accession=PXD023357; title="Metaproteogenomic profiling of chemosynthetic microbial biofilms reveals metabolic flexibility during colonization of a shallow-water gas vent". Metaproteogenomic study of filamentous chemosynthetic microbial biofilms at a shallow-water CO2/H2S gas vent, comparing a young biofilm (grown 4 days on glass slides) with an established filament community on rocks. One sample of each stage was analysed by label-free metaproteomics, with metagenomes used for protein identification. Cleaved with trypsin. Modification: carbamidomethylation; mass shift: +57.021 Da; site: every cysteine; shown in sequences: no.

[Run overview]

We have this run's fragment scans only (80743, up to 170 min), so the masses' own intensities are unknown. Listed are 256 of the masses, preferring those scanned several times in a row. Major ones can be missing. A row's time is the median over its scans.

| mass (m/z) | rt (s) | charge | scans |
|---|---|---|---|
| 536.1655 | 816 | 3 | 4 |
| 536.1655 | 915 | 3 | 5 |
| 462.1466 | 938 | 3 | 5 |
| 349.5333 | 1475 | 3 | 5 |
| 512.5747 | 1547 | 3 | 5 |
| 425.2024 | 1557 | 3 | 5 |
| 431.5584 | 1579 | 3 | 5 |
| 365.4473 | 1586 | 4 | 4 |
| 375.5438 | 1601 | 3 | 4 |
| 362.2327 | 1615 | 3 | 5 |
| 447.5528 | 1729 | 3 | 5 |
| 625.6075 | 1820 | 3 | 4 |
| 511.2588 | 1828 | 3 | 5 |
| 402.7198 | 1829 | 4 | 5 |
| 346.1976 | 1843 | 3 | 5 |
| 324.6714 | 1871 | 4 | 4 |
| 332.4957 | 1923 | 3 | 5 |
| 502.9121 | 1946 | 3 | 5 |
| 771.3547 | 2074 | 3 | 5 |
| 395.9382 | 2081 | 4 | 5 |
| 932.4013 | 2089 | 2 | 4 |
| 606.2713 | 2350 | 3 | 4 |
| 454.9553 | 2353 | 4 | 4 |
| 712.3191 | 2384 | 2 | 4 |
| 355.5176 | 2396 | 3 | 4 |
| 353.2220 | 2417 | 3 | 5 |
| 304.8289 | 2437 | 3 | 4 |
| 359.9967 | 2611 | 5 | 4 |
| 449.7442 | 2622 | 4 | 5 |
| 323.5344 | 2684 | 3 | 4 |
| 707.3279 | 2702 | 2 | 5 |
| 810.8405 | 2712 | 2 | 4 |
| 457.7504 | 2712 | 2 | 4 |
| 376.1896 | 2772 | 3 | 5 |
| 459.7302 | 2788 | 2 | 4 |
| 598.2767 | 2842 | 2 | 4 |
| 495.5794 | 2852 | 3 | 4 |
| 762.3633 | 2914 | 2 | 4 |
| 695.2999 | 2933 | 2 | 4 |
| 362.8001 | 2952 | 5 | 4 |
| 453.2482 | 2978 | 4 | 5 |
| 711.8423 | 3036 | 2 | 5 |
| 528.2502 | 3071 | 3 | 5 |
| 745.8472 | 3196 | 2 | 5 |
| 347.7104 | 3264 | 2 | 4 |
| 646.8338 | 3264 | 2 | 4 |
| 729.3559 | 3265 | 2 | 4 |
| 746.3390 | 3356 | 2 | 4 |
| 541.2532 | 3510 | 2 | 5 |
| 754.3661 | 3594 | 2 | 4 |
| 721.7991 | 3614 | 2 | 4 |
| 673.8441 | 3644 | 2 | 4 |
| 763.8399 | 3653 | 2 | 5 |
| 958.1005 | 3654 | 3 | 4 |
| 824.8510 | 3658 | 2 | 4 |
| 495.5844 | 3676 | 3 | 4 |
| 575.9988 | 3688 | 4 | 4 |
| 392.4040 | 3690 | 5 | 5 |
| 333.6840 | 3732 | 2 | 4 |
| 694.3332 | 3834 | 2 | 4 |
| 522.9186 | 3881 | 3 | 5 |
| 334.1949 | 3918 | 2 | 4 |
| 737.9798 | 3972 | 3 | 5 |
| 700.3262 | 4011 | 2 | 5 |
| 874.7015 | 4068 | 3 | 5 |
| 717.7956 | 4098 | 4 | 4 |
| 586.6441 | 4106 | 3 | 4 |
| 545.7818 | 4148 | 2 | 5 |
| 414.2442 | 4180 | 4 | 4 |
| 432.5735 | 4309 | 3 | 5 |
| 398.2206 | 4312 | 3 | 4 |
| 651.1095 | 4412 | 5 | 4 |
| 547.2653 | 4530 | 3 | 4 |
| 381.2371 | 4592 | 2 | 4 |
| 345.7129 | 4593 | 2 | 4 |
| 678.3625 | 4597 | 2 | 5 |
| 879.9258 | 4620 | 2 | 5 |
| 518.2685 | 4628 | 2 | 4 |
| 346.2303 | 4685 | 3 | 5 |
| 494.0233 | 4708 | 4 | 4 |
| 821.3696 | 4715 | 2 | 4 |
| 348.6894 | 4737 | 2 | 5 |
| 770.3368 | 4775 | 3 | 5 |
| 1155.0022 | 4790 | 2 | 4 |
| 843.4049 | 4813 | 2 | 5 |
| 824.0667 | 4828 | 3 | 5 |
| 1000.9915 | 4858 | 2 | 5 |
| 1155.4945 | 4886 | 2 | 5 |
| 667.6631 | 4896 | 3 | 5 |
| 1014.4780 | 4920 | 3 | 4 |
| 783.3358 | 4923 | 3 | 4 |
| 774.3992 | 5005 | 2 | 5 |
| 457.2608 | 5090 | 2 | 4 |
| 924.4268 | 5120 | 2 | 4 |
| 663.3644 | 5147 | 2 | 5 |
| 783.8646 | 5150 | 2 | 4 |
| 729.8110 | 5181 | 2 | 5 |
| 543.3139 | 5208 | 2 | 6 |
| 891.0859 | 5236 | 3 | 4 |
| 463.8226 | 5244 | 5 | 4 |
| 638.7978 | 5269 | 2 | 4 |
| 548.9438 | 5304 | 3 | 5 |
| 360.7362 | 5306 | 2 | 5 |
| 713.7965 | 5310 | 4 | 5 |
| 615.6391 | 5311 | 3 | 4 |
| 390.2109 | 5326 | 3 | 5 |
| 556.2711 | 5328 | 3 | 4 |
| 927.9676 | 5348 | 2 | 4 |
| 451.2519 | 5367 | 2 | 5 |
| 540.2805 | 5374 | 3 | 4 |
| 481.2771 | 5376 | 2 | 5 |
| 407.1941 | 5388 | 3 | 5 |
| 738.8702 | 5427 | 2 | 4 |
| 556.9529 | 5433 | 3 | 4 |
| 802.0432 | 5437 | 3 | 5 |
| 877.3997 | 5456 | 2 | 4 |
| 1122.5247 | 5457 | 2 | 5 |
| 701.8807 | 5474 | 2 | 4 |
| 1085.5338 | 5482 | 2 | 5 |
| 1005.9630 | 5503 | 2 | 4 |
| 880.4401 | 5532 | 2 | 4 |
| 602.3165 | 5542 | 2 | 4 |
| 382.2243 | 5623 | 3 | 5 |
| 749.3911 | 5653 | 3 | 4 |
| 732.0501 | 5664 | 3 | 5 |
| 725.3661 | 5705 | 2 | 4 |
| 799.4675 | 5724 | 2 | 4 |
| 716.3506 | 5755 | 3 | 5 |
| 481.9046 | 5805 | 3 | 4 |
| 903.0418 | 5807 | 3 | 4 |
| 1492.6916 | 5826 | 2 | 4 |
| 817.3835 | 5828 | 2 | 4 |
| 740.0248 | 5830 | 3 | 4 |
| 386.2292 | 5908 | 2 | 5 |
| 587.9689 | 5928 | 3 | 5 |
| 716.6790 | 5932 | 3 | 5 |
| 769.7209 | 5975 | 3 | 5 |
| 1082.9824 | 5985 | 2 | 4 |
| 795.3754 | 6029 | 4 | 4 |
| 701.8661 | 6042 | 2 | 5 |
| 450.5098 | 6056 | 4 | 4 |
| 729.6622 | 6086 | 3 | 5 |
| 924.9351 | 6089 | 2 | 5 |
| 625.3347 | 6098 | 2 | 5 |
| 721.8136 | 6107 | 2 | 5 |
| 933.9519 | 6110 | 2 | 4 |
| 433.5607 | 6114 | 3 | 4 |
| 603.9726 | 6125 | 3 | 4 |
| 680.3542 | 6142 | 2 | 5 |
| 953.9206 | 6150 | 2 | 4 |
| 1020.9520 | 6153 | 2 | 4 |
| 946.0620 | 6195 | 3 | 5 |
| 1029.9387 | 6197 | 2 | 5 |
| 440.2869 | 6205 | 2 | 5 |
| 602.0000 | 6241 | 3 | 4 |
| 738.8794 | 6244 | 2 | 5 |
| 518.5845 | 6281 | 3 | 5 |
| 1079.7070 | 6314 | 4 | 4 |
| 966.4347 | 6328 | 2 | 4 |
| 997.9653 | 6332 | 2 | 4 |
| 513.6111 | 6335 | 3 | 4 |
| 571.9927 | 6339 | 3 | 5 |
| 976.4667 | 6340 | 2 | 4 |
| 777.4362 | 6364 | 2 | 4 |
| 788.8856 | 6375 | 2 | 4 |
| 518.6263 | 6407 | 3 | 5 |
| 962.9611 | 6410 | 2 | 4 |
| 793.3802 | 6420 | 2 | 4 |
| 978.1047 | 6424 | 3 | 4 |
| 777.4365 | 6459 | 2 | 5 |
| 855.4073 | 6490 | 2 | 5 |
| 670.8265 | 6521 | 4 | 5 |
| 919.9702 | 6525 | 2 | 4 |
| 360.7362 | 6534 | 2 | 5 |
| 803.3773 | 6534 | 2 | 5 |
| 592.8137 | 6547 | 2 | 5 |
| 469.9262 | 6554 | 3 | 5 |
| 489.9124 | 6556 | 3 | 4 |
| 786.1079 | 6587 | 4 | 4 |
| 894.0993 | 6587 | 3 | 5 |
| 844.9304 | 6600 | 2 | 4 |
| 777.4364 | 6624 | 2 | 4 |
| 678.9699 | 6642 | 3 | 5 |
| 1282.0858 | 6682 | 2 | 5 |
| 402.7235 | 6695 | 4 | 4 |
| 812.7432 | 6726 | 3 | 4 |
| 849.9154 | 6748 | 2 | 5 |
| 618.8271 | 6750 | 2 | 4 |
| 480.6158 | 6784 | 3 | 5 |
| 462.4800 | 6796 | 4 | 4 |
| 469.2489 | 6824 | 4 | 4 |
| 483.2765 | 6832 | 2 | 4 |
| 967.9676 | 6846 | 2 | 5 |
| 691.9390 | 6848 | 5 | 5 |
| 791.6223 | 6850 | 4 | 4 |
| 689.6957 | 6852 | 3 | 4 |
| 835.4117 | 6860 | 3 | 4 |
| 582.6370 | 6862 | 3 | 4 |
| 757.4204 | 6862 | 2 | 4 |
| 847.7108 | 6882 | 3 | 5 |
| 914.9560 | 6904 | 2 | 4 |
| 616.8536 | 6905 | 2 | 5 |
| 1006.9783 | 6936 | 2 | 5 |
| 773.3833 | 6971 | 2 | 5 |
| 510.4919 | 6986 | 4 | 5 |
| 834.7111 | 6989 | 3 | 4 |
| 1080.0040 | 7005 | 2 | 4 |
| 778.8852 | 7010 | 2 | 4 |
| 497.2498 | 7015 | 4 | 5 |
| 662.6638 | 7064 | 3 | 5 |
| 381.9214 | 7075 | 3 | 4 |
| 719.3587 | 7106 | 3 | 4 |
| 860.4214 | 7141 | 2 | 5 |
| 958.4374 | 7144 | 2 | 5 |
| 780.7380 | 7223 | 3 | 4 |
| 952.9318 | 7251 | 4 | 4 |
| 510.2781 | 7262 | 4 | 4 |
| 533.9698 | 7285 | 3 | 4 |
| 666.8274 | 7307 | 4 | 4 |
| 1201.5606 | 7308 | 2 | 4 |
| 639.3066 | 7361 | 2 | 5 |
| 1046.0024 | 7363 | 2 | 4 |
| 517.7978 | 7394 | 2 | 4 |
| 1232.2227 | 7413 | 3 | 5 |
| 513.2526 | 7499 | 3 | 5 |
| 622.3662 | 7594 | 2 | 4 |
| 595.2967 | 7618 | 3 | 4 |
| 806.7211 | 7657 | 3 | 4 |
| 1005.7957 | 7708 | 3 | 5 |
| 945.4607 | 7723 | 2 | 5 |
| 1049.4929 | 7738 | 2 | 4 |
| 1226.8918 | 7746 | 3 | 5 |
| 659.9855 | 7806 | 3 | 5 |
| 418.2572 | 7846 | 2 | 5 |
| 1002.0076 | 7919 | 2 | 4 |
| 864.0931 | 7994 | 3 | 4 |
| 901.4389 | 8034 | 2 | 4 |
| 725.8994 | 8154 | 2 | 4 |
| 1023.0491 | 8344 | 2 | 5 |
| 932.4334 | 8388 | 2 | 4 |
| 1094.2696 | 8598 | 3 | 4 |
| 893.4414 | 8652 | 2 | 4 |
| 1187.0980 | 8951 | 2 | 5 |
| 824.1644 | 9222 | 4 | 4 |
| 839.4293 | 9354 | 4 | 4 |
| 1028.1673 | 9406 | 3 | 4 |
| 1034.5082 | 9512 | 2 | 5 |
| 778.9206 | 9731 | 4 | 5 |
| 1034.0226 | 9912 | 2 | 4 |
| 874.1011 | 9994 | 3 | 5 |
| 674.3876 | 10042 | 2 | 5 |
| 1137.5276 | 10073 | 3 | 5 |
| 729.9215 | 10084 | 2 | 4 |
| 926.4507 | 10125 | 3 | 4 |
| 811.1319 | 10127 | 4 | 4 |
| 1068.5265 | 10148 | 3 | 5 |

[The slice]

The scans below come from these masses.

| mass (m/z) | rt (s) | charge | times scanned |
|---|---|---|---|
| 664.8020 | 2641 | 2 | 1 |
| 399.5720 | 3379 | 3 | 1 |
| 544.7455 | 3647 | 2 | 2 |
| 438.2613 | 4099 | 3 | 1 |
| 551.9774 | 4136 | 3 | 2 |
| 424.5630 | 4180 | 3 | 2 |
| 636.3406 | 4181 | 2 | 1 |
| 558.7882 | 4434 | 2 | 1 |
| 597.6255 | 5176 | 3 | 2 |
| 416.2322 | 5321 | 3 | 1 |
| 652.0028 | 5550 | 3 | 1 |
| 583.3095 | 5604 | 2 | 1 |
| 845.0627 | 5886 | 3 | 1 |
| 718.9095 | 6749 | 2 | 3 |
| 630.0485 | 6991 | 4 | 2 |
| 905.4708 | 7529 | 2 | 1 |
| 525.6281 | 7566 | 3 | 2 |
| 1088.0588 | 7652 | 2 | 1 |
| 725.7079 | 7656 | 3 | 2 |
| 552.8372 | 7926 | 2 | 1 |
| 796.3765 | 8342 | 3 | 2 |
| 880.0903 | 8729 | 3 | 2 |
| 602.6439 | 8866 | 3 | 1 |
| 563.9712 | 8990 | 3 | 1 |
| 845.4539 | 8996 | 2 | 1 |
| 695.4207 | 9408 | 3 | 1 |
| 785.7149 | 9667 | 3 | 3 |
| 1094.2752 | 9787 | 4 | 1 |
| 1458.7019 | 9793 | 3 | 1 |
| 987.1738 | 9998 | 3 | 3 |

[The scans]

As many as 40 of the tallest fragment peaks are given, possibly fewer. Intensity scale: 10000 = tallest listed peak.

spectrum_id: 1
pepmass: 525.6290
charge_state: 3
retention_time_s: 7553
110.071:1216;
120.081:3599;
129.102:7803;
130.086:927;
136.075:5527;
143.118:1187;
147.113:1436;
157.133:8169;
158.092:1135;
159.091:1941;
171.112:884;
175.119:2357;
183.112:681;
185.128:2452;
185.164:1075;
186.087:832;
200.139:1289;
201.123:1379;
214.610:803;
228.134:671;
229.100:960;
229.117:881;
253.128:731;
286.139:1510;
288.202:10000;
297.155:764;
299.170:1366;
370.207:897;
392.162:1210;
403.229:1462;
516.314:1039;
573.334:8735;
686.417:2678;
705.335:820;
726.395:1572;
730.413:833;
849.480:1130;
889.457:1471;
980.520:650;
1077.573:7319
Putative peptide: ALNAKPMYLGLDLR, probability 99%
Marked peaks: y1 at 175.119 | y2 at 288.202 | y3 at 403.229 | y4 at 516.314 | y5 at 573.334 | y6 at 686.417 | y7 at 849.480 | y8 at 980.520 | y9 at 1077.573 | b2 at 185.128 | b3 at 299.170 | b4 at 370.207 | b7 at 726.395 | b8 at 889.457 | y1-NH3 at 158.092 | a2 at 157.133 | internal LG-CO at 143.118 | internal LG at 171.112 | internal NA at 186.087 | internal AK at 200.139 | internal LD-CO at 201.123 | internal LN at 228.134 | internal PM at 229.100 | internal LD at 229.117 | internal GLD at 286.139 | internal PMY at 392.162 | immonium Y at 136.075

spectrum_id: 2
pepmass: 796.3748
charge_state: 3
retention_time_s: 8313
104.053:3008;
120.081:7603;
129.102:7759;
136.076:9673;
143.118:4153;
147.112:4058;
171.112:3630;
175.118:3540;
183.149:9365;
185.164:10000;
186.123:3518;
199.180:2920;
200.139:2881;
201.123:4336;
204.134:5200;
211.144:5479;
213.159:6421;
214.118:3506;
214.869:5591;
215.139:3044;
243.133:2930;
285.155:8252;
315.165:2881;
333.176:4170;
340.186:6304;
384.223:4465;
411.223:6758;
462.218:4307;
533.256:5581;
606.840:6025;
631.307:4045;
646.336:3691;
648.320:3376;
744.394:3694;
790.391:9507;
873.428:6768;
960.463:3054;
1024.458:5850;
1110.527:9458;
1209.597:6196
Putative peptide: VLPIEAYGIEMM(ox)SM(ox)GSLAEEGK, probability 50%; VLPIEAYGIEM(ox)MSM(ox)GSLAEEGK, probability 40%
Localization is not certain.
Marked peaks (top candidate): y1 at 147.112 | y2 at 204.134 | y3 at 333.176 | y4 at 462.218 | y5 at 533.256 | y6 at 646.336 | y8 at 790.391 | y10 at 1024.458 | b2 at 213.159 | y1-H2O at 129.102 | y2-H2O at 186.123 | y3-H2O at 315.165 | y9-CH4SO at 873.428 | y10-CH4SO at 960.463 | a2 at 185.164 | internal PIE at 340.186 | internal PIEA at 411.223 | internal PIEAYG at 631.307 | immonium M at 104.053 | immonium Y at 136.076

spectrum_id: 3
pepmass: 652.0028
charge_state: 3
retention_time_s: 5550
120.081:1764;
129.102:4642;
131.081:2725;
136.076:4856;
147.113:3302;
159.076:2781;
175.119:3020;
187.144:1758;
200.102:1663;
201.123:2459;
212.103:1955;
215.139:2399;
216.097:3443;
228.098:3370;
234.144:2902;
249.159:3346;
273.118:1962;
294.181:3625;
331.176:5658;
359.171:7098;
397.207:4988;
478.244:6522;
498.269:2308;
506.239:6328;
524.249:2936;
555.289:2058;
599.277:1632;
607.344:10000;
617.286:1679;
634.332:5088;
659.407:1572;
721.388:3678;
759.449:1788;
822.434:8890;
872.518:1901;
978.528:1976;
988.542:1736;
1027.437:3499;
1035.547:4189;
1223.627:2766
Putative peptide: ASSVGNTVSSGGVQNPIYSK at M+2, probability 90%
Marked peaks: y1 at 147.113 | y2 at 234.144 | y3 at 397.207 | y5 at 607.344 | y6 at 721.388 | b2 at 159.076 | b7 at 617.286 | y1-H2O at 129.102 | b3-H2O at 228.098 | b7-H2O at 599.277 | a2 at 131.081 | internal GNT at 273.118 | immonium Y at 136.076

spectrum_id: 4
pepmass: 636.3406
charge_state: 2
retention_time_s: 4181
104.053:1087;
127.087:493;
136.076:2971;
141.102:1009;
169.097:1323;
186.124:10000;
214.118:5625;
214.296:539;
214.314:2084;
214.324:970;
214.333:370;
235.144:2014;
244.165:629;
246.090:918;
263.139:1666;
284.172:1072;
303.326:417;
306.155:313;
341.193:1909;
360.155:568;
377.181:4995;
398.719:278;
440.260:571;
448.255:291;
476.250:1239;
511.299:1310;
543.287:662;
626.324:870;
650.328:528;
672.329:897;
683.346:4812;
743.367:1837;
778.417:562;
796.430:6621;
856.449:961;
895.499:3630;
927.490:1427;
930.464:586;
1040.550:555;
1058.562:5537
Putative peptide: NVYVIGDAVGHK, probability 99%
Marked peaks: y2 at 284.172 | y3 at 341.193 | y4 at 440.260 | y5 at 511.299 | y6 at 626.324 | y7 at 683.346 | y8 at 796.430 | y8²⁺ at 398.719 | y9 at 895.499 | y9²⁺ at 448.255 | y10 at 1058.562 | b2 at 214.118 | b3 at 377.181 | b4 at 476.250 | y8-H2O at 778.417 | y10-H2O at 1040.550 | b3-NH3 at 360.155 | b7-H2O at 743.367 | a2 at 186.124 | internal VY-CO at 235.144 | internal VY at 263.139 | immonium Y at 136.076

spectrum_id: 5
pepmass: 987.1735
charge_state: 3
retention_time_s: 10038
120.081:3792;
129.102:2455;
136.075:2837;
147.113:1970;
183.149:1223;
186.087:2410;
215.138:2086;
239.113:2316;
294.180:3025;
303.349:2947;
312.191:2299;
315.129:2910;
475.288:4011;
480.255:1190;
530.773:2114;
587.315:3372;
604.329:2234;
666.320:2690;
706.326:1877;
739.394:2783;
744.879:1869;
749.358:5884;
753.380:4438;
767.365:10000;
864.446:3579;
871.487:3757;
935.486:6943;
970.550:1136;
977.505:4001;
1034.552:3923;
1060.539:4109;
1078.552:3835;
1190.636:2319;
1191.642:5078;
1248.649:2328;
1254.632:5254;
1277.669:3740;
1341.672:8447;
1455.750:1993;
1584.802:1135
Putative peptide: THLQDATPLTLGQELSGYVAM(ox)LETNLK, probability 50%; THLQDATPLTLGQEISGYVAM(ox)LETNLK, probability 50%
The I/L forms fit the peaks equally well.
Marked peaks (top candidate): y1 at 147.113 | y4 at 475.288 | y5 at 604.329 | y7 at 864.446 | y8 at 935.486 | y9 at 1034.552 | y11 at 1254.632 | y12 at 1341.672 | b2 at 239.113 | b4 at 480.255 | b6 at 666.320 | b7 at 767.365 | b9 at 977.505 | b10 at 1078.552 | b11 at 1191.642 | b12 at 1248.649 | b14²⁺ at 753.380 | y1-H2O at 129.102 | y8-CH4SO at 871.487 | y9-CH4SO at 970.550 | y11-CH4SO at 1190.636 | y12-CH4SO at 1277.669 | b7-H2O at 749.358 | b10-H2O at 1060.539 | b10-H2O²⁺ at 530.773 | b11-H2O²⁺ at 587.315 | internal GQ at 186.087 | internal LT at 215.138 | internal TPL-H2O at 294.180 | internal TPL at 312.191 | internal QDA at 315.129 | immonium Y at 136.075

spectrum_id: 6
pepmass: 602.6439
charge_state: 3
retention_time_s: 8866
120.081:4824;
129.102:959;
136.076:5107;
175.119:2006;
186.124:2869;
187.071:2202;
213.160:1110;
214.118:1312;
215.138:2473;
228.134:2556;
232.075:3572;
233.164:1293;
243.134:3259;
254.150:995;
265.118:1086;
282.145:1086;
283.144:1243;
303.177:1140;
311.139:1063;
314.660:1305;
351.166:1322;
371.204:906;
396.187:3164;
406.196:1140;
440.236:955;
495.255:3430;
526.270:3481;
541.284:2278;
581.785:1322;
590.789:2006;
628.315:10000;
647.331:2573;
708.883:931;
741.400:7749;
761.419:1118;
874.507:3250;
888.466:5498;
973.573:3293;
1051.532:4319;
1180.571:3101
Putative peptide: EGLNVLEYFISTHGAR, probability 99%
Marked peaks: y1 at 175.119 | y3 at 303.177 | y4 at 440.236 | y5 at 541.284 | y6 at 628.315 | y6²⁺ at 314.660 | y7 at 741.400 | y7²⁺ at 371.204 | y8 at 888.466 | y9 at 1051.532 | y9²⁺ at 526.270 | y10 at 1180.571 | y10²⁺ at 590.789 | y11²⁺ at 647.331 | b2 at 187.071 | y10-H2O²⁺ at 581.785 | b3-H2O at 282.145 | b4-H2O at 396.187 | b5-H2O at 495.255 | internal NV-CO at 186.124 | internal VL at 213.160 | internal NV at 214.118 | internal LE-CO at 215.138 | internal LN at 228.134 | internal LE at 243.134 | internal YF-CO at 283.144 | internal YF at 311.139 | internal LEY at 406.196 | immonium F at 120.081 | immonium Y at 136.076

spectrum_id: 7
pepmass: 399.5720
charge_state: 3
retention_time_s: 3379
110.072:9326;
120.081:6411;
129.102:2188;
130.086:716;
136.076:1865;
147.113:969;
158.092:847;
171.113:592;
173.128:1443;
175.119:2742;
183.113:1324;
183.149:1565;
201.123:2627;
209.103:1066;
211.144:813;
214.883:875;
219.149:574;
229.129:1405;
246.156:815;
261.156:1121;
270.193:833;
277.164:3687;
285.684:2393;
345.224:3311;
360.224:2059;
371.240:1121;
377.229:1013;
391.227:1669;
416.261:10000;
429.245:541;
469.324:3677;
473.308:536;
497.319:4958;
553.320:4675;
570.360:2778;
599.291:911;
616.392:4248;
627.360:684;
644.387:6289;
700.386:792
Putative peptide: RLQVFHAVAR, probability 99%
Marked peaks: y1 at 175.119 | y2 at 246.156 | y3 at 345.224 | y4 at 416.261 | y5 at 553.320 | y5²⁺ at 277.164 | y6 at 700.386 | b2 at 270.193 | b4 at 497.319 | b5 at 644.387 | b6²⁺ at 391.227 | y1-NH3 at 158.092 | y2-NH3 at 229.129 | b5-NH3 at 627.360 | a4 at 469.324 | a5 at 616.392 | internal AV at 171.113 | internal HA at 209.103 | immonium H at 110.072 | immonium F at 120.081

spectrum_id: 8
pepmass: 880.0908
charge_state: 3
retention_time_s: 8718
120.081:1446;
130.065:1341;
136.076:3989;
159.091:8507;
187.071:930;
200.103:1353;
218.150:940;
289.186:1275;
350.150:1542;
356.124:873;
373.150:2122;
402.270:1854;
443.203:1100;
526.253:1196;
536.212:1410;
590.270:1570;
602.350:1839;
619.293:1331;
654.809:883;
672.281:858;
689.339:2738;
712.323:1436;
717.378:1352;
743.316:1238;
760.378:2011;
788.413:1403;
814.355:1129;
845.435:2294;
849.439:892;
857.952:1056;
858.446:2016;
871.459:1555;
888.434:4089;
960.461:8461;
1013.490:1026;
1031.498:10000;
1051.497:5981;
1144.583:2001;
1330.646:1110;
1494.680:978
Putative peptide: ASHFFVAQYWADALAN(deam)GADAELAAK, probability 99%
Marked peaks: y2 at 218.150 | y3 at 289.186 | y4 at 402.270 | y6 at 602.350 | y7 at 717.378 | y8 at 788.413 | y9 at 845.435 | y10 at 960.461 | y11 at 1031.498 | y12 at 1144.583 | y14 at 1330.646 | b4 at 443.203 | b5 at 590.270 | b6 at 689.339 | b7 at 760.378 | b8 at 888.434 | b9 at 1051.497 | b9²⁺ at 526.253 | b10²⁺ at 619.293 | b11²⁺ at 654.809 | b12²⁺ at 712.323 | b13 at 1494.680 | y11-H2O at 1013.490 | internal AD at 187.071 | internal AQ at 200.103 | internal YW at 350.150 | internal WAD at 373.150 | internal YWAD at 536.212 | immonium F at 120.081 | immonium Y at 136.076 | immonium W at 159.091

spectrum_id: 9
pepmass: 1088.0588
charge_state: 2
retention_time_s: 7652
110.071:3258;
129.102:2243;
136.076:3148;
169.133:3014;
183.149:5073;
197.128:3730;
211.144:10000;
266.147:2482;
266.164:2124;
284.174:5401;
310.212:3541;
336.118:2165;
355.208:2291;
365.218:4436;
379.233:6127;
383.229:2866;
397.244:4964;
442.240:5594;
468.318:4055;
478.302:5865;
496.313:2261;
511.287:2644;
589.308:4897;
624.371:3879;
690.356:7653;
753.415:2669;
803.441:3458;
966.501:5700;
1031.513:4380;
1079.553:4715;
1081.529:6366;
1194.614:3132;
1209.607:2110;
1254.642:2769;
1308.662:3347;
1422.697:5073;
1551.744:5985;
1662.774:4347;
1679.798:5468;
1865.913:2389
Putative peptide: no peptide assigned

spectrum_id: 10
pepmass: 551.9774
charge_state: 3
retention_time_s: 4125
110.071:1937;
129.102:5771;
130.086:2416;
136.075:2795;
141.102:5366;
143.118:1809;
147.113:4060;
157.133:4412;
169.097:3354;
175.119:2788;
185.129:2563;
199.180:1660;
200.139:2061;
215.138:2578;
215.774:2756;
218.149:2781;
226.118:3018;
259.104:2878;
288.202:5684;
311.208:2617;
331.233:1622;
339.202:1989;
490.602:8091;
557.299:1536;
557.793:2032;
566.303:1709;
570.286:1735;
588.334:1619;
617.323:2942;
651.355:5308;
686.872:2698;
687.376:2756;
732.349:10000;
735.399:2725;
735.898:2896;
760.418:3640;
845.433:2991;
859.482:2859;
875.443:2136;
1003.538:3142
Putative peptide: no confident match

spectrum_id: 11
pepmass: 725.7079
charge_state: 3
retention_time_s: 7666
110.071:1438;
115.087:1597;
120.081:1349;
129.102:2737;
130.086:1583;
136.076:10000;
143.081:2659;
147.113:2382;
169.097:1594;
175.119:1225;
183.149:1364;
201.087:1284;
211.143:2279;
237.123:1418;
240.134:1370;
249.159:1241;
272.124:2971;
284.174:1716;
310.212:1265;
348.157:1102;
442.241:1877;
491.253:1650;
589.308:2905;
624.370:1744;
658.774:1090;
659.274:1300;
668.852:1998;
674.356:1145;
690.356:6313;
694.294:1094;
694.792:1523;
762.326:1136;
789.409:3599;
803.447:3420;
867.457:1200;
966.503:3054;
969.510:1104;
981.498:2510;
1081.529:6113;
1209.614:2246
Putative peptide: unidentified

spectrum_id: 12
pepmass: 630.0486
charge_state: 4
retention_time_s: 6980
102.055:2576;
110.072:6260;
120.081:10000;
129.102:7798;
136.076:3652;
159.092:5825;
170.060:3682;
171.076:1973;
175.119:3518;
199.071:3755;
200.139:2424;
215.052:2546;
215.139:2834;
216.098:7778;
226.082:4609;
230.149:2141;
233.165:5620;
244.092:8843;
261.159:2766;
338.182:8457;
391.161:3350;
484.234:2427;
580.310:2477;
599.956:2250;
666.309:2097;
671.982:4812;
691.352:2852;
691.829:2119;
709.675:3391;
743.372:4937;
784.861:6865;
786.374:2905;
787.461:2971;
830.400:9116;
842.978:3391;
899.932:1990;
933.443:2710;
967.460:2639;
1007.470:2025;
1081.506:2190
Putative peptide: NEFLTDTKGEGIMNHSYLEYR, probability 99%
Marked peaks: y1 at 175.119 | y2 at 338.182 | y4 at 580.310 | y5 at 743.372 | y6 at 830.400 | y7 at 967.460 | y7²⁺ at 484.234 | y8 at 1081.506 | y11²⁺ at 691.829 | y13²⁺ at 784.861 | y15³⁺ at 599.956 | y17²⁺ at 1007.470 | y17³⁺ at 671.982 | y18³⁺ at 709.675 | b2 at 244.092 | b3 at 391.161 | b2-H2O at 226.082 | a2 at 216.098 | internal LT at 215.139 | internal TK at 230.149 | internal FL-CO at 233.165 | internal FL at 261.159 | immonium E at 102.055 | immonium H at 110.072 | immonium F at 120.081 | immonium Y at 136.076

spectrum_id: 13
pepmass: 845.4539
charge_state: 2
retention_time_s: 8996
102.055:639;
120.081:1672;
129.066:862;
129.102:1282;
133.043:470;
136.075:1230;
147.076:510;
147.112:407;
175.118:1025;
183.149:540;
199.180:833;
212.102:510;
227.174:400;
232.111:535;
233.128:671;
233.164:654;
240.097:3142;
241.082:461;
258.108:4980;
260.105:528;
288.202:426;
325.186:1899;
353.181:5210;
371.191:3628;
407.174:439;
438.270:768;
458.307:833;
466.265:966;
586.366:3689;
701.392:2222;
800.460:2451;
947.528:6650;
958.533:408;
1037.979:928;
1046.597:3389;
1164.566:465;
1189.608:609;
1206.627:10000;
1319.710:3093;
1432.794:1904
Putative peptide: EQLICVFVDQGLLR, probability 50%; EQIICVFVDQGLLR, probability 50%
The I/L forms fit the peaks equally well.
Marked peaks (top candidate): y1 at 175.118 | y2 at 288.202 | y4 at 458.307 | y5 at 586.366 | y6 at 701.392 | y7 at 800.460 | y8 at 947.528 | y9 at 1046.597 | y10 at 1206.627 | y11 at 1319.710 | y12 at 1432.794 | b2 at 258.108 | b3 at 371.191 | y10-NH3 at 1189.608 | b2-H2O at 240.097 | b2-NH3 at 241.082 | b3-H2O at 353.181 | b4-H2O at 466.265 | a1 at 102.055 | internal LI-CO at 199.180 | internal LI at 227.174 | internal CV-CO at 232.111 | internal CV at 260.105 | internal CVF at 407.174 | immonium F at 120.081 | immonium C(cam) at 133.043

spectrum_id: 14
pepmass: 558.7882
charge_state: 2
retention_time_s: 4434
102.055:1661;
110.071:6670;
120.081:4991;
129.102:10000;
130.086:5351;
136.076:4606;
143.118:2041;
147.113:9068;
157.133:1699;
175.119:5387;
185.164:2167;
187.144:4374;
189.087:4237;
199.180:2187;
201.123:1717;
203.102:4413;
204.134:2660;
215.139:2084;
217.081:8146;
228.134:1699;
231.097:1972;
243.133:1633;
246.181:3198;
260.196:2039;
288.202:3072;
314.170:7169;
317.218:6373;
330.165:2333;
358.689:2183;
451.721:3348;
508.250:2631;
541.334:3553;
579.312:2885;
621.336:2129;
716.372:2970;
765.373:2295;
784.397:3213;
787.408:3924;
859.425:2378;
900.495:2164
Putative peptide: SELAHFDGLK, probability 99%
Marked peaks: y1 at 147.113 | y2 at 260.196 | y3 at 317.218 | y5 at 579.312 | y6 at 716.372 | y6²⁺ at 358.689 | y7 at 787.408 | y8 at 900.495 | b2 at 217.081 | b3 at 330.165 | y1-H2O at 129.102 | y1-NH3 at 130.086 | a2 at 189.087 | internal EL-CO at 215.139 | internal EL at 243.133 | internal ELA at 314.170 | immonium E at 102.055 | immonium H at 110.071 | immonium F at 120.081

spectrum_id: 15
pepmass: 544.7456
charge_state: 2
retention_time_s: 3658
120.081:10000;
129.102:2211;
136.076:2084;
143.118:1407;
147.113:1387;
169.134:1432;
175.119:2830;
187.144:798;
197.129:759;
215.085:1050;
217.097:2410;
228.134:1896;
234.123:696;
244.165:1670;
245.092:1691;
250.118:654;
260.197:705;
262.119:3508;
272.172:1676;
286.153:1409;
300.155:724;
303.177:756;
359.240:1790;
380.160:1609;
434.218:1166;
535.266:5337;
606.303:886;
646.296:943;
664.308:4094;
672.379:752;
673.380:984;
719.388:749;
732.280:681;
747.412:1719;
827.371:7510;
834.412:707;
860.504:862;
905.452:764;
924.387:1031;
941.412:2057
Putative peptide: FNYETMQR, probability 99%
Marked peaks: y1 at 175.119 | y2 at 303.177 | y3 at 434.218 | y4 at 535.266 | y5 at 664.308 | y6 at 827.371 | y7 at 941.412 | b2 at 262.119 | y2-NH3 at 286.153 | y5-H2O at 646.296 | y7-NH3 at 924.387 | b2-NH3 at 245.092 | a2 at 234.123 | immonium F at 120.081 | immonium Y at 136.076

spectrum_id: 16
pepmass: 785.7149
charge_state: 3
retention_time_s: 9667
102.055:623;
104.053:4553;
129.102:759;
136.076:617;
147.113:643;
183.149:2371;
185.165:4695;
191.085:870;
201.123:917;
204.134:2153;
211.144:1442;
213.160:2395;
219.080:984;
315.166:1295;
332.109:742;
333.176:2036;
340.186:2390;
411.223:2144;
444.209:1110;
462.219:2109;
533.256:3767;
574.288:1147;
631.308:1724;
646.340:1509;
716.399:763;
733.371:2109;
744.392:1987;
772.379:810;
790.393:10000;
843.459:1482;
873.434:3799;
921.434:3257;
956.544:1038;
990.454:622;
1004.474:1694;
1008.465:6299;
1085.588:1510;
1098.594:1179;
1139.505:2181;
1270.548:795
Putative peptide: VLPIEAYGIEMMSMGSLAEEGK, probability 99%
Marked peaks: y1 at 147.113 | y2 at 204.134 | y3 at 333.176 | y4 at 462.219 | y5 at 533.256 | y6 at 646.340 | y7 at 733.371 | y8 at 790.393 | y9 at 921.434 | y10 at 1008.465 | y11 at 1139.505 | y12 at 1270.548 | b2 at 213.160 | b8 at 843.459 | b9 at 956.544 | b10 at 1085.588 | y1-H2O at 129.102 | y3-H2O at 315.166 | y4-H2O at 444.209 | y8-H2O at 772.379 | y10-H2O at 990.454 | a2 at 185.165 | internal LP-CO at 183.149 | internal MS-CO at 191.085 | internal SL at 201.123 | internal LP at 211.144 | internal MS at 219.080 | internal PIE at 340.186 | internal PIEA at 411.223 | internal PIEAY at 574.288 | internal PIEAYG at 631.308 | immonium E at 102.055 | immonium M at 104.053 | immonium Y at 136.076

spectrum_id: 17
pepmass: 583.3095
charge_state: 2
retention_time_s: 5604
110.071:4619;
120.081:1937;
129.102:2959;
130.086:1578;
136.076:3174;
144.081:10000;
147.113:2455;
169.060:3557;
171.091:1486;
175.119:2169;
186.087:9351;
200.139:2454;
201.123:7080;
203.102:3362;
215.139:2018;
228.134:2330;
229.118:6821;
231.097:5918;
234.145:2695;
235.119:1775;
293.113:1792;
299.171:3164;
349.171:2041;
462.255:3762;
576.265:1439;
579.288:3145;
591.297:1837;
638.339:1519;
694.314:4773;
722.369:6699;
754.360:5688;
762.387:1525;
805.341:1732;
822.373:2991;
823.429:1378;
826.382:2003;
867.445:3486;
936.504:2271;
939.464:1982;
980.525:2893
Putative peptide: GQLLYEIDSK, probability 50%; GQILYEIDSK, probability 50%
The I/L forms fit the peaks equally well.
Marked peaks (top candidate): y1 at 147.113 | y2 at 234.145 | y3 at 349.171 | y4 at 462.255 | y5 at 591.297 | y6 at 754.360 | y7 at 867.445 | y8 at 980.525 | b2 at 186.087 | b3 at 299.171 | y1-H2O at 129.102 | y1-NH3 at 130.086 | b2-NH3 at 169.060 | immonium Y at 136.076

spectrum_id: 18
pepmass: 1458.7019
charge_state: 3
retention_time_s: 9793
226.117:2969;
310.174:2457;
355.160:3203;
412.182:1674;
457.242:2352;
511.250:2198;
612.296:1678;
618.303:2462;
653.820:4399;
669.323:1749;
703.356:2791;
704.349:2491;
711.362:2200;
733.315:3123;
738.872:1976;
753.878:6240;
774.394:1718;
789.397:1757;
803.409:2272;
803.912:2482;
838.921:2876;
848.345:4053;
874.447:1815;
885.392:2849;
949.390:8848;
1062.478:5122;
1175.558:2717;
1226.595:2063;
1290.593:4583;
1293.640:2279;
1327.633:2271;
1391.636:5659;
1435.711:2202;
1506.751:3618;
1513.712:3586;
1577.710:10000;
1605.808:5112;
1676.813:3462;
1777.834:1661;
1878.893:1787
Putative peptide: VVP(ox)QDGVPREEAAAAVAAESSTGTWTTVWTDLLTDM(ox)EFYK, probability 65%
Marked peaks: y2 at 310.174 | y3 at 457.242 | y5 at 733.315 | y6 at 848.345 | y7 at 949.390 | y8 at 1062.478 | y9 at 1175.558 | y10 at 1290.593 | y11 at 1391.636 | y12 at 1577.710 | y14 at 1777.834 | y15 at 1878.893 | b6 at 612.296 | b7 at 711.362 | b12 at 1293.640 | b14 at 1435.711 | b15 at 1506.751 | b15²⁺ at 753.878 | b16 at 1605.808 | b16²⁺ at 803.409 | b17²⁺ at 838.921 | b18²⁺ at 874.447 | y5-CH4SO at 669.323 | y7-CH4SO at 885.392 | y10-CH4SO at 1226.595 | y11-CH4SO at 1327.633 | y12-CH4SO at 1513.712 | b16²⁺ 13C at 803.912

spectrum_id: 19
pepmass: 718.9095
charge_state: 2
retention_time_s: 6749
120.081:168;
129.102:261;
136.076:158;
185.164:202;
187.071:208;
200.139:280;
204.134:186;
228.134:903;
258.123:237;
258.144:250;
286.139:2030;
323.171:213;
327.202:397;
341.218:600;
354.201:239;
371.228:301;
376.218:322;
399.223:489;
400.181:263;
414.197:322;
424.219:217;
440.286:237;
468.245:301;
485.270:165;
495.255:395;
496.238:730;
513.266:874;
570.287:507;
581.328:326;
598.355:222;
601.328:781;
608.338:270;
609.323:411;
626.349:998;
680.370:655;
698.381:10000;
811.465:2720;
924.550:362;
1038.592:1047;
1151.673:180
Putative peptide: ELAQALIPN(deam)TPIR, probability 85%
Marked peaks: y5 at 601.328 | y6 at 698.381 | y7 at 811.465 | y8 at 924.550 | b5 at 513.266 | b6 at 626.349 | y6-H2O at 680.370 | b4-H2O at 424.219 | b5-H2O at 495.255 | b5-NH3 at 496.238 | b6-H2O at 608.338 | b6-NH3 at 609.323 | a5 at 485.270 | a6 at 598.355

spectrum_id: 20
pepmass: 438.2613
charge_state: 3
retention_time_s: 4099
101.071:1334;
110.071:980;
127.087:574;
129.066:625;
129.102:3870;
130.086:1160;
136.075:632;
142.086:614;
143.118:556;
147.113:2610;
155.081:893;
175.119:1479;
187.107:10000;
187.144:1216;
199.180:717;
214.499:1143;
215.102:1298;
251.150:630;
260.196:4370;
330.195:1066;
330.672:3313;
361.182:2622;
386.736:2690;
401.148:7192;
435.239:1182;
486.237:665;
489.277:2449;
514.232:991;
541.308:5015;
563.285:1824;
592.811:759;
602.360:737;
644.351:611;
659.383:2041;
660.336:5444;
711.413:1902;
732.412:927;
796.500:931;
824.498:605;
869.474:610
Putative peptide: RLGVDLGLKGER, probability 99%
Marked peaks: y1 at 175.119 | y3 at 361.182 | y4 at 489.277 | y5 at 602.360 | y6 at 659.383 | y6²⁺ at 330.195 | y7²⁺ at 386.736 | b5 at 541.308 | b7 at 711.413 | b8 at 824.498 | y8-H2O at 869.474 | b2-NH3²⁺ at 127.087 | a8 at 796.500

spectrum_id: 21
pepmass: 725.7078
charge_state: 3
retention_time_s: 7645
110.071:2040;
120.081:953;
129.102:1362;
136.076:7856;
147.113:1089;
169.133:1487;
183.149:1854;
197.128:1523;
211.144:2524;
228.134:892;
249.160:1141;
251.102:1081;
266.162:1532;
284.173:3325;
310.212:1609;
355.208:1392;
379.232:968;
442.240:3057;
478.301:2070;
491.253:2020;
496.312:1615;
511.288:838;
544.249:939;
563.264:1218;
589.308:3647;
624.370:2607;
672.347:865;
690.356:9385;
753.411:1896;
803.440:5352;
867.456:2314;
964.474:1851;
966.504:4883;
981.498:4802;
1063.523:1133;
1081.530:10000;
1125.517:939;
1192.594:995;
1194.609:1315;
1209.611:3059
Putative peptide: no confident match

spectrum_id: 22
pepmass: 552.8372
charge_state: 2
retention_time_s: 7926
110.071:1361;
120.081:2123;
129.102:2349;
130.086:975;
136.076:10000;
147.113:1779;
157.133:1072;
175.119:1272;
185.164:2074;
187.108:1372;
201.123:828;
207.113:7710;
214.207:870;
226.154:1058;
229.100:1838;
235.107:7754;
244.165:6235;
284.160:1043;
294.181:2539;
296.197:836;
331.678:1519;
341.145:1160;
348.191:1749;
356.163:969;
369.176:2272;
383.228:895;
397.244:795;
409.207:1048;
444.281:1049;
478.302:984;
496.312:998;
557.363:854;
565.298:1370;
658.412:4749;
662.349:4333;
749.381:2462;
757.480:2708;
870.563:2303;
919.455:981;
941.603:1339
Putative peptide: YALVTLSLPK, probability 99%
Marked peaks: y1 at 147.113 | y2 at 244.165 | y4 at 444.281 | y5 at 557.363 | y6 at 658.412 | y7 at 757.480 | y8 at 870.563 | y9 at 941.603 | b2 at 235.107 | b3 at 348.191 | y1-H2O at 129.102 | y1-NH3 at 130.086 | y2-H2O at 226.154 | a2 at 207.113 | internal VT at 201.123 | immonium Y at 136.076

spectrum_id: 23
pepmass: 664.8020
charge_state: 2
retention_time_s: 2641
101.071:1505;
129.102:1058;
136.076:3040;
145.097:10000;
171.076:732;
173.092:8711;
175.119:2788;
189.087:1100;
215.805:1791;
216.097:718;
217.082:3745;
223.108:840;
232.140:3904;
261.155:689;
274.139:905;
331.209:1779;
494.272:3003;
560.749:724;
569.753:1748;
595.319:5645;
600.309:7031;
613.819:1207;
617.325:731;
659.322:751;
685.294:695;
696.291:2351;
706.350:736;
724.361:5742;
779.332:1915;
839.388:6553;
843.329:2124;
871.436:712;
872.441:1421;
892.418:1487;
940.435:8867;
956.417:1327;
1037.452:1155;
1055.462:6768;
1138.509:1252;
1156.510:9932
Putative peptide: TATDTDETYVGR, probability 99%
Marked peaks: y1 at 175.119 | y2 at 232.140 | y3 at 331.209 | y4 at 494.272 | y5 at 595.319 | y6 at 724.361 | y7 at 839.388 | y8 at 940.435 | y9 at 1055.462 | y10 at 1156.510 | b2 at 173.092 | b3 at 274.139 | y6-H2O at 706.350 | y9-H2O at 1037.452 | y10-H2O at 1138.509 | y10-H2O²⁺ at 569.753 | a2 at 145.097 | internal TD-CO at 189.087 | internal TD at 217.082 | immonium Y at 136.076

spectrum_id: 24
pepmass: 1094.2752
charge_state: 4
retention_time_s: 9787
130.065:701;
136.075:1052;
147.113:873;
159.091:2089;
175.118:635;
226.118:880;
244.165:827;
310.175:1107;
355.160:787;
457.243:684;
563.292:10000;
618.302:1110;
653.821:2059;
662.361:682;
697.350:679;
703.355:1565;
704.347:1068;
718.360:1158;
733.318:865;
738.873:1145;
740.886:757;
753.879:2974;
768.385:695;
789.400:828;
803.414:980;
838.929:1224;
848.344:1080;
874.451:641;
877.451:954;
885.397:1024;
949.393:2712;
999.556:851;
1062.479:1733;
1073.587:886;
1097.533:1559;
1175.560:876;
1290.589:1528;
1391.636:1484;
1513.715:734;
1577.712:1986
Putative peptide: VVP(ox)QDGVPREEAAAAVAAESSTGTWTTVWTDLLTDM(ox)EFYK, probability 15%; VVPQDGVP(ox)REEAAAAVAAESSTGTWTTVWTDLLTDM(ox)EFYK, probability 15%
Localization is not certain.
Marked peaks (top candidate): y1 at 147.113 | y2 at 310.175 | y3 at 457.243 | y5 at 733.318 | y6 at 848.344 | y7 at 949.393 | y8 at 1062.479 | y9 at 1175.560 | y10 at 1290.589 | y11 at 1391.636 | y12 at 1577.712 | b14²⁺ at 718.360 | b15²⁺ at 753.879 | b16²⁺ at 803.414 | b17²⁺ at 838.929 | b18²⁺ at 874.451 | y7-CH4SO at 885.397 | y12-CH4SO at 1513.715 | immonium Y at 136.075 | immonium W at 159.091

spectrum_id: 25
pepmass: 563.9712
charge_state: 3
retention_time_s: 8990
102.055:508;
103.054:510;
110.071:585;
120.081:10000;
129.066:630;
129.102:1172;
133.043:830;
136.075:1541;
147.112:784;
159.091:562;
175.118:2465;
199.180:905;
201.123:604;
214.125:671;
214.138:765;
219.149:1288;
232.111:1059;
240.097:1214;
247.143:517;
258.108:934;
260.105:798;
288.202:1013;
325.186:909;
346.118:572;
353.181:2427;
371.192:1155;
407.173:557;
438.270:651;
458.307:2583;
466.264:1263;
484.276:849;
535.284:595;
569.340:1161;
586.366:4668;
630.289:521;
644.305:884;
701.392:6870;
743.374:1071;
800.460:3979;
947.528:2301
Putative peptide: EQLICVFVDQGLLR, probability 50%; EQIICVFVDQGLLR, probability 50%
The I/L forms fit the peaks equally well.
Marked peaks (top candidate): y1 at 175.118 | y2 at 288.202 | y4 at 458.307 | y5 at 586.366 | y6 at 701.392 | y7 at 800.460 | y8 at 947.528 | b2 at 258.108 | b3 at 371.192 | b4 at 484.276 | b5 at 644.305 | b6 at 743.374 | y5-NH3 at 569.340 | b2-H2O at 240.097 | b3-H2O at 353.181 | b4-H2O at 466.264 | a1 at 102.055 | internal VF-CO at 219.149 | internal CV-CO at 232.111 | internal VF at 247.143 | internal CV at 260.105 | internal CVF at 407.173 | immonium F at 120.081 | immonium C(cam) at 133.043

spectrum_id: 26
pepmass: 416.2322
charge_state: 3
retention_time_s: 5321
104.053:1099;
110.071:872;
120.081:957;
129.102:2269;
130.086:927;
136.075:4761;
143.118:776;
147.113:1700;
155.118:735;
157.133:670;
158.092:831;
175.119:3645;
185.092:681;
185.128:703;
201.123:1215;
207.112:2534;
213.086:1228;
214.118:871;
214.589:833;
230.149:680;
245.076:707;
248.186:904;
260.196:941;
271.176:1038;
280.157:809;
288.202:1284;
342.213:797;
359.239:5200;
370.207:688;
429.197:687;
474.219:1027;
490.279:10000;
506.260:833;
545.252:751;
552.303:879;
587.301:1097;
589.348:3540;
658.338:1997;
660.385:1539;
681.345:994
Putative peptide: TKDEIAVMALR, probability 98%
Marked peaks: y1 at 175.119 | y2 at 288.202 | y3 at 359.239 | y4 at 490.279 | y5 at 589.348 | y6 at 660.385 | b2 at 230.149 | b4 at 474.219 | b5 at 587.301 | b6 at 658.338 | y1-NH3 at 158.092 | y2-NH3 at 271.176 | y3-NH3 at 342.213 | internal IA-CO at 157.133 | internal IA at 185.128 | internal DE at 245.076 | internal DEIA at 429.197 | immonium M at 104.053

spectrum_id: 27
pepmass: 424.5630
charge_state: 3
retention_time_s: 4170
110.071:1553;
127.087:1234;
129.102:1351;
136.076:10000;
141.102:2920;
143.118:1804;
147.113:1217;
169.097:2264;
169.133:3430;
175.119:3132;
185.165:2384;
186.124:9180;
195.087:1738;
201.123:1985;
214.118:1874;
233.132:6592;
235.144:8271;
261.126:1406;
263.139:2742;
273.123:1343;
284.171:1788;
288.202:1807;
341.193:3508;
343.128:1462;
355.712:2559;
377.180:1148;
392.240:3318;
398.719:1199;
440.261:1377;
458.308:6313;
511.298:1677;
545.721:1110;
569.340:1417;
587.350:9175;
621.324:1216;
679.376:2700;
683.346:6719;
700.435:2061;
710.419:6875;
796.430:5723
The same neutral mass as scan 4, in a different charge state and at about the same time. The peaks in common include scan 4's b3, y2, y3, y4, y5, y7, y8 and y8²⁺.
Putative peptide: NVYVIGDAVGHK, probability 99%
Marked peaks: y1 at 147.113 | y2 at 284.171 | y3 at 341.193 | y4 at 440.261 | y5 at 511.298 | y7 at 683.346 | y8 at 796.430 | y8²⁺ at 398.719 | b2 at 214.118 | b3 at 377.180 | y1-H2O at 129.102 | a2 at 186.124 | immonium H at 110.071 | immonium Y at 136.076

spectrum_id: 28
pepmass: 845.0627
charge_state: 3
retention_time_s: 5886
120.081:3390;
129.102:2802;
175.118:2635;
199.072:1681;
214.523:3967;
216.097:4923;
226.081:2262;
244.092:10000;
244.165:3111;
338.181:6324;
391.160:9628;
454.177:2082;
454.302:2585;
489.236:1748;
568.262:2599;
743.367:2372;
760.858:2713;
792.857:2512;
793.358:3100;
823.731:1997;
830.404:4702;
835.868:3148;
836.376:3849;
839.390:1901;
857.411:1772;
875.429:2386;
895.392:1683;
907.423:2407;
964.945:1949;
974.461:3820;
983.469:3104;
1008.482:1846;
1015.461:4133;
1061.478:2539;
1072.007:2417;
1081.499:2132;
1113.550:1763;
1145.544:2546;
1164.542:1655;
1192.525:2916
Against scan 12, the neutral mass is about 16.00 Da heavier. Recurring here: scan 12's b2, b3, y1, y2, y5, y6 and y8. Shifted by that mass, divided by the ion's charge: scan 12's y13²⁺ to 792.857, y17²⁺ to 1015.461.
Putative peptide: NEFLTDTKGEGIM(ox)NHSYLEYR, probability 99%
Marked peaks: y1 at 175.118 | y2 at 338.181 | y5 at 743.367 | y6 at 830.404 | y8 at 1081.499 | y13²⁺ at 792.857 | y15²⁺ at 907.423 | y16²⁺ at 964.945 | y17²⁺ at 1015.461 | y18²⁺ at 1072.007 | y19²⁺ at 1145.544 | b2 at 244.092 | b3 at 391.160 | b10²⁺ at 568.262 | b11 at 1192.525 | y13-CH4SO²⁺ at 760.858 | y15-CH4SO²⁺ at 875.429 | y17-CH4SO²⁺ at 983.469 | b2-H2O at 226.081 | a2 at 216.097 | a11 at 1164.542 | prec-NH3³⁺ at 839.390 | immonium F at 120.081 | y13²⁺ 13C at 793.358

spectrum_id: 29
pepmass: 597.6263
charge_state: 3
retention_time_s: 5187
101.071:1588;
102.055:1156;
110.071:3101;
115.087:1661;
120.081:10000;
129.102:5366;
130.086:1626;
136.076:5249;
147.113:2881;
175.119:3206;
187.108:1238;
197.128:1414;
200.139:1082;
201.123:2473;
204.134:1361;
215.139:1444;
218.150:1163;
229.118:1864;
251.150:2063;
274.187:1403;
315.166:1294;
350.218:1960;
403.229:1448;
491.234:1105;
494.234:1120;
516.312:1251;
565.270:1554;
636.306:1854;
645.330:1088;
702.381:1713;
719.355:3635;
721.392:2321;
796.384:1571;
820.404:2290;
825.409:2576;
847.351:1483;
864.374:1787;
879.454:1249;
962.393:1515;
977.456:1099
Putative peptide: LDAM(ox)RDELEADLANAK, probability 90%
Marked peaks: y1 at 147.113 | y2 at 218.150 | y4 at 403.229 | y5 at 516.312 | y7 at 702.381 | b2 at 229.118 | y1-H2O at 129.102 | y1-NH3 at 130.086 | y2-H2O at 200.139 | y3-NH3 at 315.166 | a2 at 201.123 | immonium E at 102.055

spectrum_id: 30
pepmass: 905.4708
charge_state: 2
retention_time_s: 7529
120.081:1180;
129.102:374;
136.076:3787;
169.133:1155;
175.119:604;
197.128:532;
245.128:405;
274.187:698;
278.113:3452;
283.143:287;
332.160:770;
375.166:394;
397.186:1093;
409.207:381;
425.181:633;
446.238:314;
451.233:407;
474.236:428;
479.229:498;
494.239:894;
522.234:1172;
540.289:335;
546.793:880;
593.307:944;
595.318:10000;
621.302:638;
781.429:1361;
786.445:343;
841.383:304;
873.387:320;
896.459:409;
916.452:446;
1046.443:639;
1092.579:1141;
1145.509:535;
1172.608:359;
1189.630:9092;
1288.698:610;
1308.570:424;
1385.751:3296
Putative peptide: GGYFPVPPVDQLHEVR, probability 99%
Marked peaks: y1 at 175.119 | y2 at 274.187 | y4 at 540.289 | y6 at 781.429 | y7 at 896.459 | y9 at 1092.579 | y9²⁺ at 546.793 | y10 at 1189.630 | y10²⁺ at 595.318 | y11 at 1288.698 | y12 at 1385.751 | b3 at 278.113 | b4 at 425.181 | b5 at 522.234 | b6 at 621.302 | y10-NH3 at 1172.608 | a4 at 397.186 | a5 at 494.239 | a6 at 593.307 | internal PV-CO at 169.133 | internal PV at 197.128 | internal FP at 245.128 | internal PPVD at 409.207 | immonium F at 120.081 | immonium Y at 136.076

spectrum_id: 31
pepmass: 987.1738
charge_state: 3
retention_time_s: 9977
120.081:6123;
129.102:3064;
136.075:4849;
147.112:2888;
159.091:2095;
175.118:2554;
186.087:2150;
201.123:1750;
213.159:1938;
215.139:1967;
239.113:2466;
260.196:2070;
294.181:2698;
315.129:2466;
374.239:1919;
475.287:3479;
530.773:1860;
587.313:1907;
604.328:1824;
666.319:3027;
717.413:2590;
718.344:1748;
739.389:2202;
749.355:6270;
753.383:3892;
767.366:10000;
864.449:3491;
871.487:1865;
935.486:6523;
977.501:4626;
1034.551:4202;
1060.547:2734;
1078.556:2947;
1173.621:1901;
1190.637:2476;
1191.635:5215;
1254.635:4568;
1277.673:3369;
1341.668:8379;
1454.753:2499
Putative peptide: THLQDATPLTLGQELSGYVAM(ox)LETNLK, probability 50%; THLQDATPLTLGQEISGYVAM(ox)LETNLK, probability 50%
The I/L forms fit the peaks equally well.
Marked peaks (top candidate): y1 at 147.112 | y2 at 260.196 | y3 at 374.239 | y4 at 475.287 | y5 at 604.328 | y6 at 717.413 | y7 at 864.449 | y8 at 935.486 | y9 at 1034.551 | y11 at 1254.635 | y12 at 1341.668 | y13 at 1454.753 | b2 at 239.113 | b6 at 666.319 | b7 at 767.366 | b9 at 977.501 | b10 at 1078.556 | b11 at 1191.635 | b14²⁺ at 753.383 | y1-H2O at 129.102 | y8-CH4SO at 871.487 | y11-CH4SO at 1190.637 | y12-CH4SO at 1277.673 | b7-H2O at 749.355 | b10-H2O at 1060.547 | b10-H2O²⁺ at 530.773 | b11-H2O at 1173.621 | internal GQ at 186.087 | internal LS at 201.123 | internal LT at 215.139 | internal QDA at 315.129 | immonium Y at 136.075

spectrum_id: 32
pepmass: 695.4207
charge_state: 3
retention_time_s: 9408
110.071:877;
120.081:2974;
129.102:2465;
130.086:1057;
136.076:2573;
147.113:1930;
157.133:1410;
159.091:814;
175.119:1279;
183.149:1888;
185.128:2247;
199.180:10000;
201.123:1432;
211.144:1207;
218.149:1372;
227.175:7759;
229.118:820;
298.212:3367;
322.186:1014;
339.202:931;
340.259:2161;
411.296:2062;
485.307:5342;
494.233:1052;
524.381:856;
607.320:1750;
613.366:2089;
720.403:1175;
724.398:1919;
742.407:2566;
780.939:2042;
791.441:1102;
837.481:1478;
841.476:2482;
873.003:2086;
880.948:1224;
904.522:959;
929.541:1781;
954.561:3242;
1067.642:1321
Putative peptide: LLIALLADGHLLVEGAPGLAK, probability 99%
Marked peaks: y1 at 147.113 | y2 at 218.149 | y5 at 485.307 | y7 at 613.366 | y8 at 742.407 | y9 at 841.476 | y10 at 954.561 | y11 at 1067.642 | y15²⁺ at 724.398 | y16²⁺ at 780.939 | y17²⁺ at 837.481 | y18²⁺ at 873.003 | y19²⁺ at 929.541 | b2 at 227.175 | b3 at 340.259 | b4 at 411.296 | b5 at 524.381 | y1-H2O at 129.102 | y1-NH3 at 130.086 | y2-NH3 at 201.123 | a2 at 199.180 | internal IA-CO at 157.133 | internal IA at 185.128 | internal VE at 229.118 | internal LIA at 298.212 | internal APGL at 339.202 | immonium H at 110.071

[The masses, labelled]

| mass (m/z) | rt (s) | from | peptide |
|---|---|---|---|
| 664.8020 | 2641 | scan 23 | TATDTDETYVGR |
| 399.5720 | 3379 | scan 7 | RLQVFHAVAR |
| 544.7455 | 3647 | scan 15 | FNYETMQR |
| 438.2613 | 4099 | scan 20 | RLGVDLGLKGER |
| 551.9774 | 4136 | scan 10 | unknown |
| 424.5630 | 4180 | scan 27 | NVYVIGDAVGHK |
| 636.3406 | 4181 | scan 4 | NVYVIGDAVGHK |
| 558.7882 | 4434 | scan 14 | SELAHFDGLK |
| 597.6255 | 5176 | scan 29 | LDAM(ox)RDELEADLANAK |
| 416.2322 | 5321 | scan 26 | TKDEIAVMALR |
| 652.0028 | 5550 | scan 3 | ASSVGNTVSSGGVQNPIYSK at M+2 |
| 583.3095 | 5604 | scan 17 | GQLLYEIDSK (I or L uncertain) |
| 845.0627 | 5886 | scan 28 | NEFLTDTKGEGIM(ox)NHSYLEYR |
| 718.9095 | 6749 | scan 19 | ELAQALIPN(deam)TPIR |
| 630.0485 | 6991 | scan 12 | NEFLTDTKGEGIMNHSYLEYR |
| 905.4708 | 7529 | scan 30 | GGYFPVPPVDQLHEVR |
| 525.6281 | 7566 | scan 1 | ALNAKPMYLGLDLR |
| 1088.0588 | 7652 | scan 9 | unknown |
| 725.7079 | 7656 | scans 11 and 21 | unknown |
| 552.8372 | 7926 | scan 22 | YALVTLSLPK |
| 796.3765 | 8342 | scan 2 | VLPIEAYGIEMM(ox)SM(ox)GSLAEEGK (site uncertain) |
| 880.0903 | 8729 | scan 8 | ASHFFVAQYWADALAN(deam)GADAELAAK |
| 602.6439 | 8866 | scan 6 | EGLNVLEYFISTHGAR |
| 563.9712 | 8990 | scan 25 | EQLICVFVDQGLLR (I or L uncertain) |
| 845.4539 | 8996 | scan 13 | EQLICVFVDQGLLR (I or L uncertain) |
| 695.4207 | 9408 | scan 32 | LLIALLADGHLLVEGAPGLAK |
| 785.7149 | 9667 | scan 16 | VLPIEAYGIEMMSMGSLAEEGK |
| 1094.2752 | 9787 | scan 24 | VVP(ox)QDGVPREEAAAAVAAESSTGTWTTVWTDLLTDM(ox)EFYK (only a guess) |
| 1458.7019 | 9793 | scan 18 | VVP(ox)QDGVPREEAAAAVAAESSTGTWTTVWTDLLTDM(ox)EFYK (uncertain) |
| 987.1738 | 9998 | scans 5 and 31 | THLQDATPLTLGQELSGYVAM(ox)LETNLK (I or L uncertain) |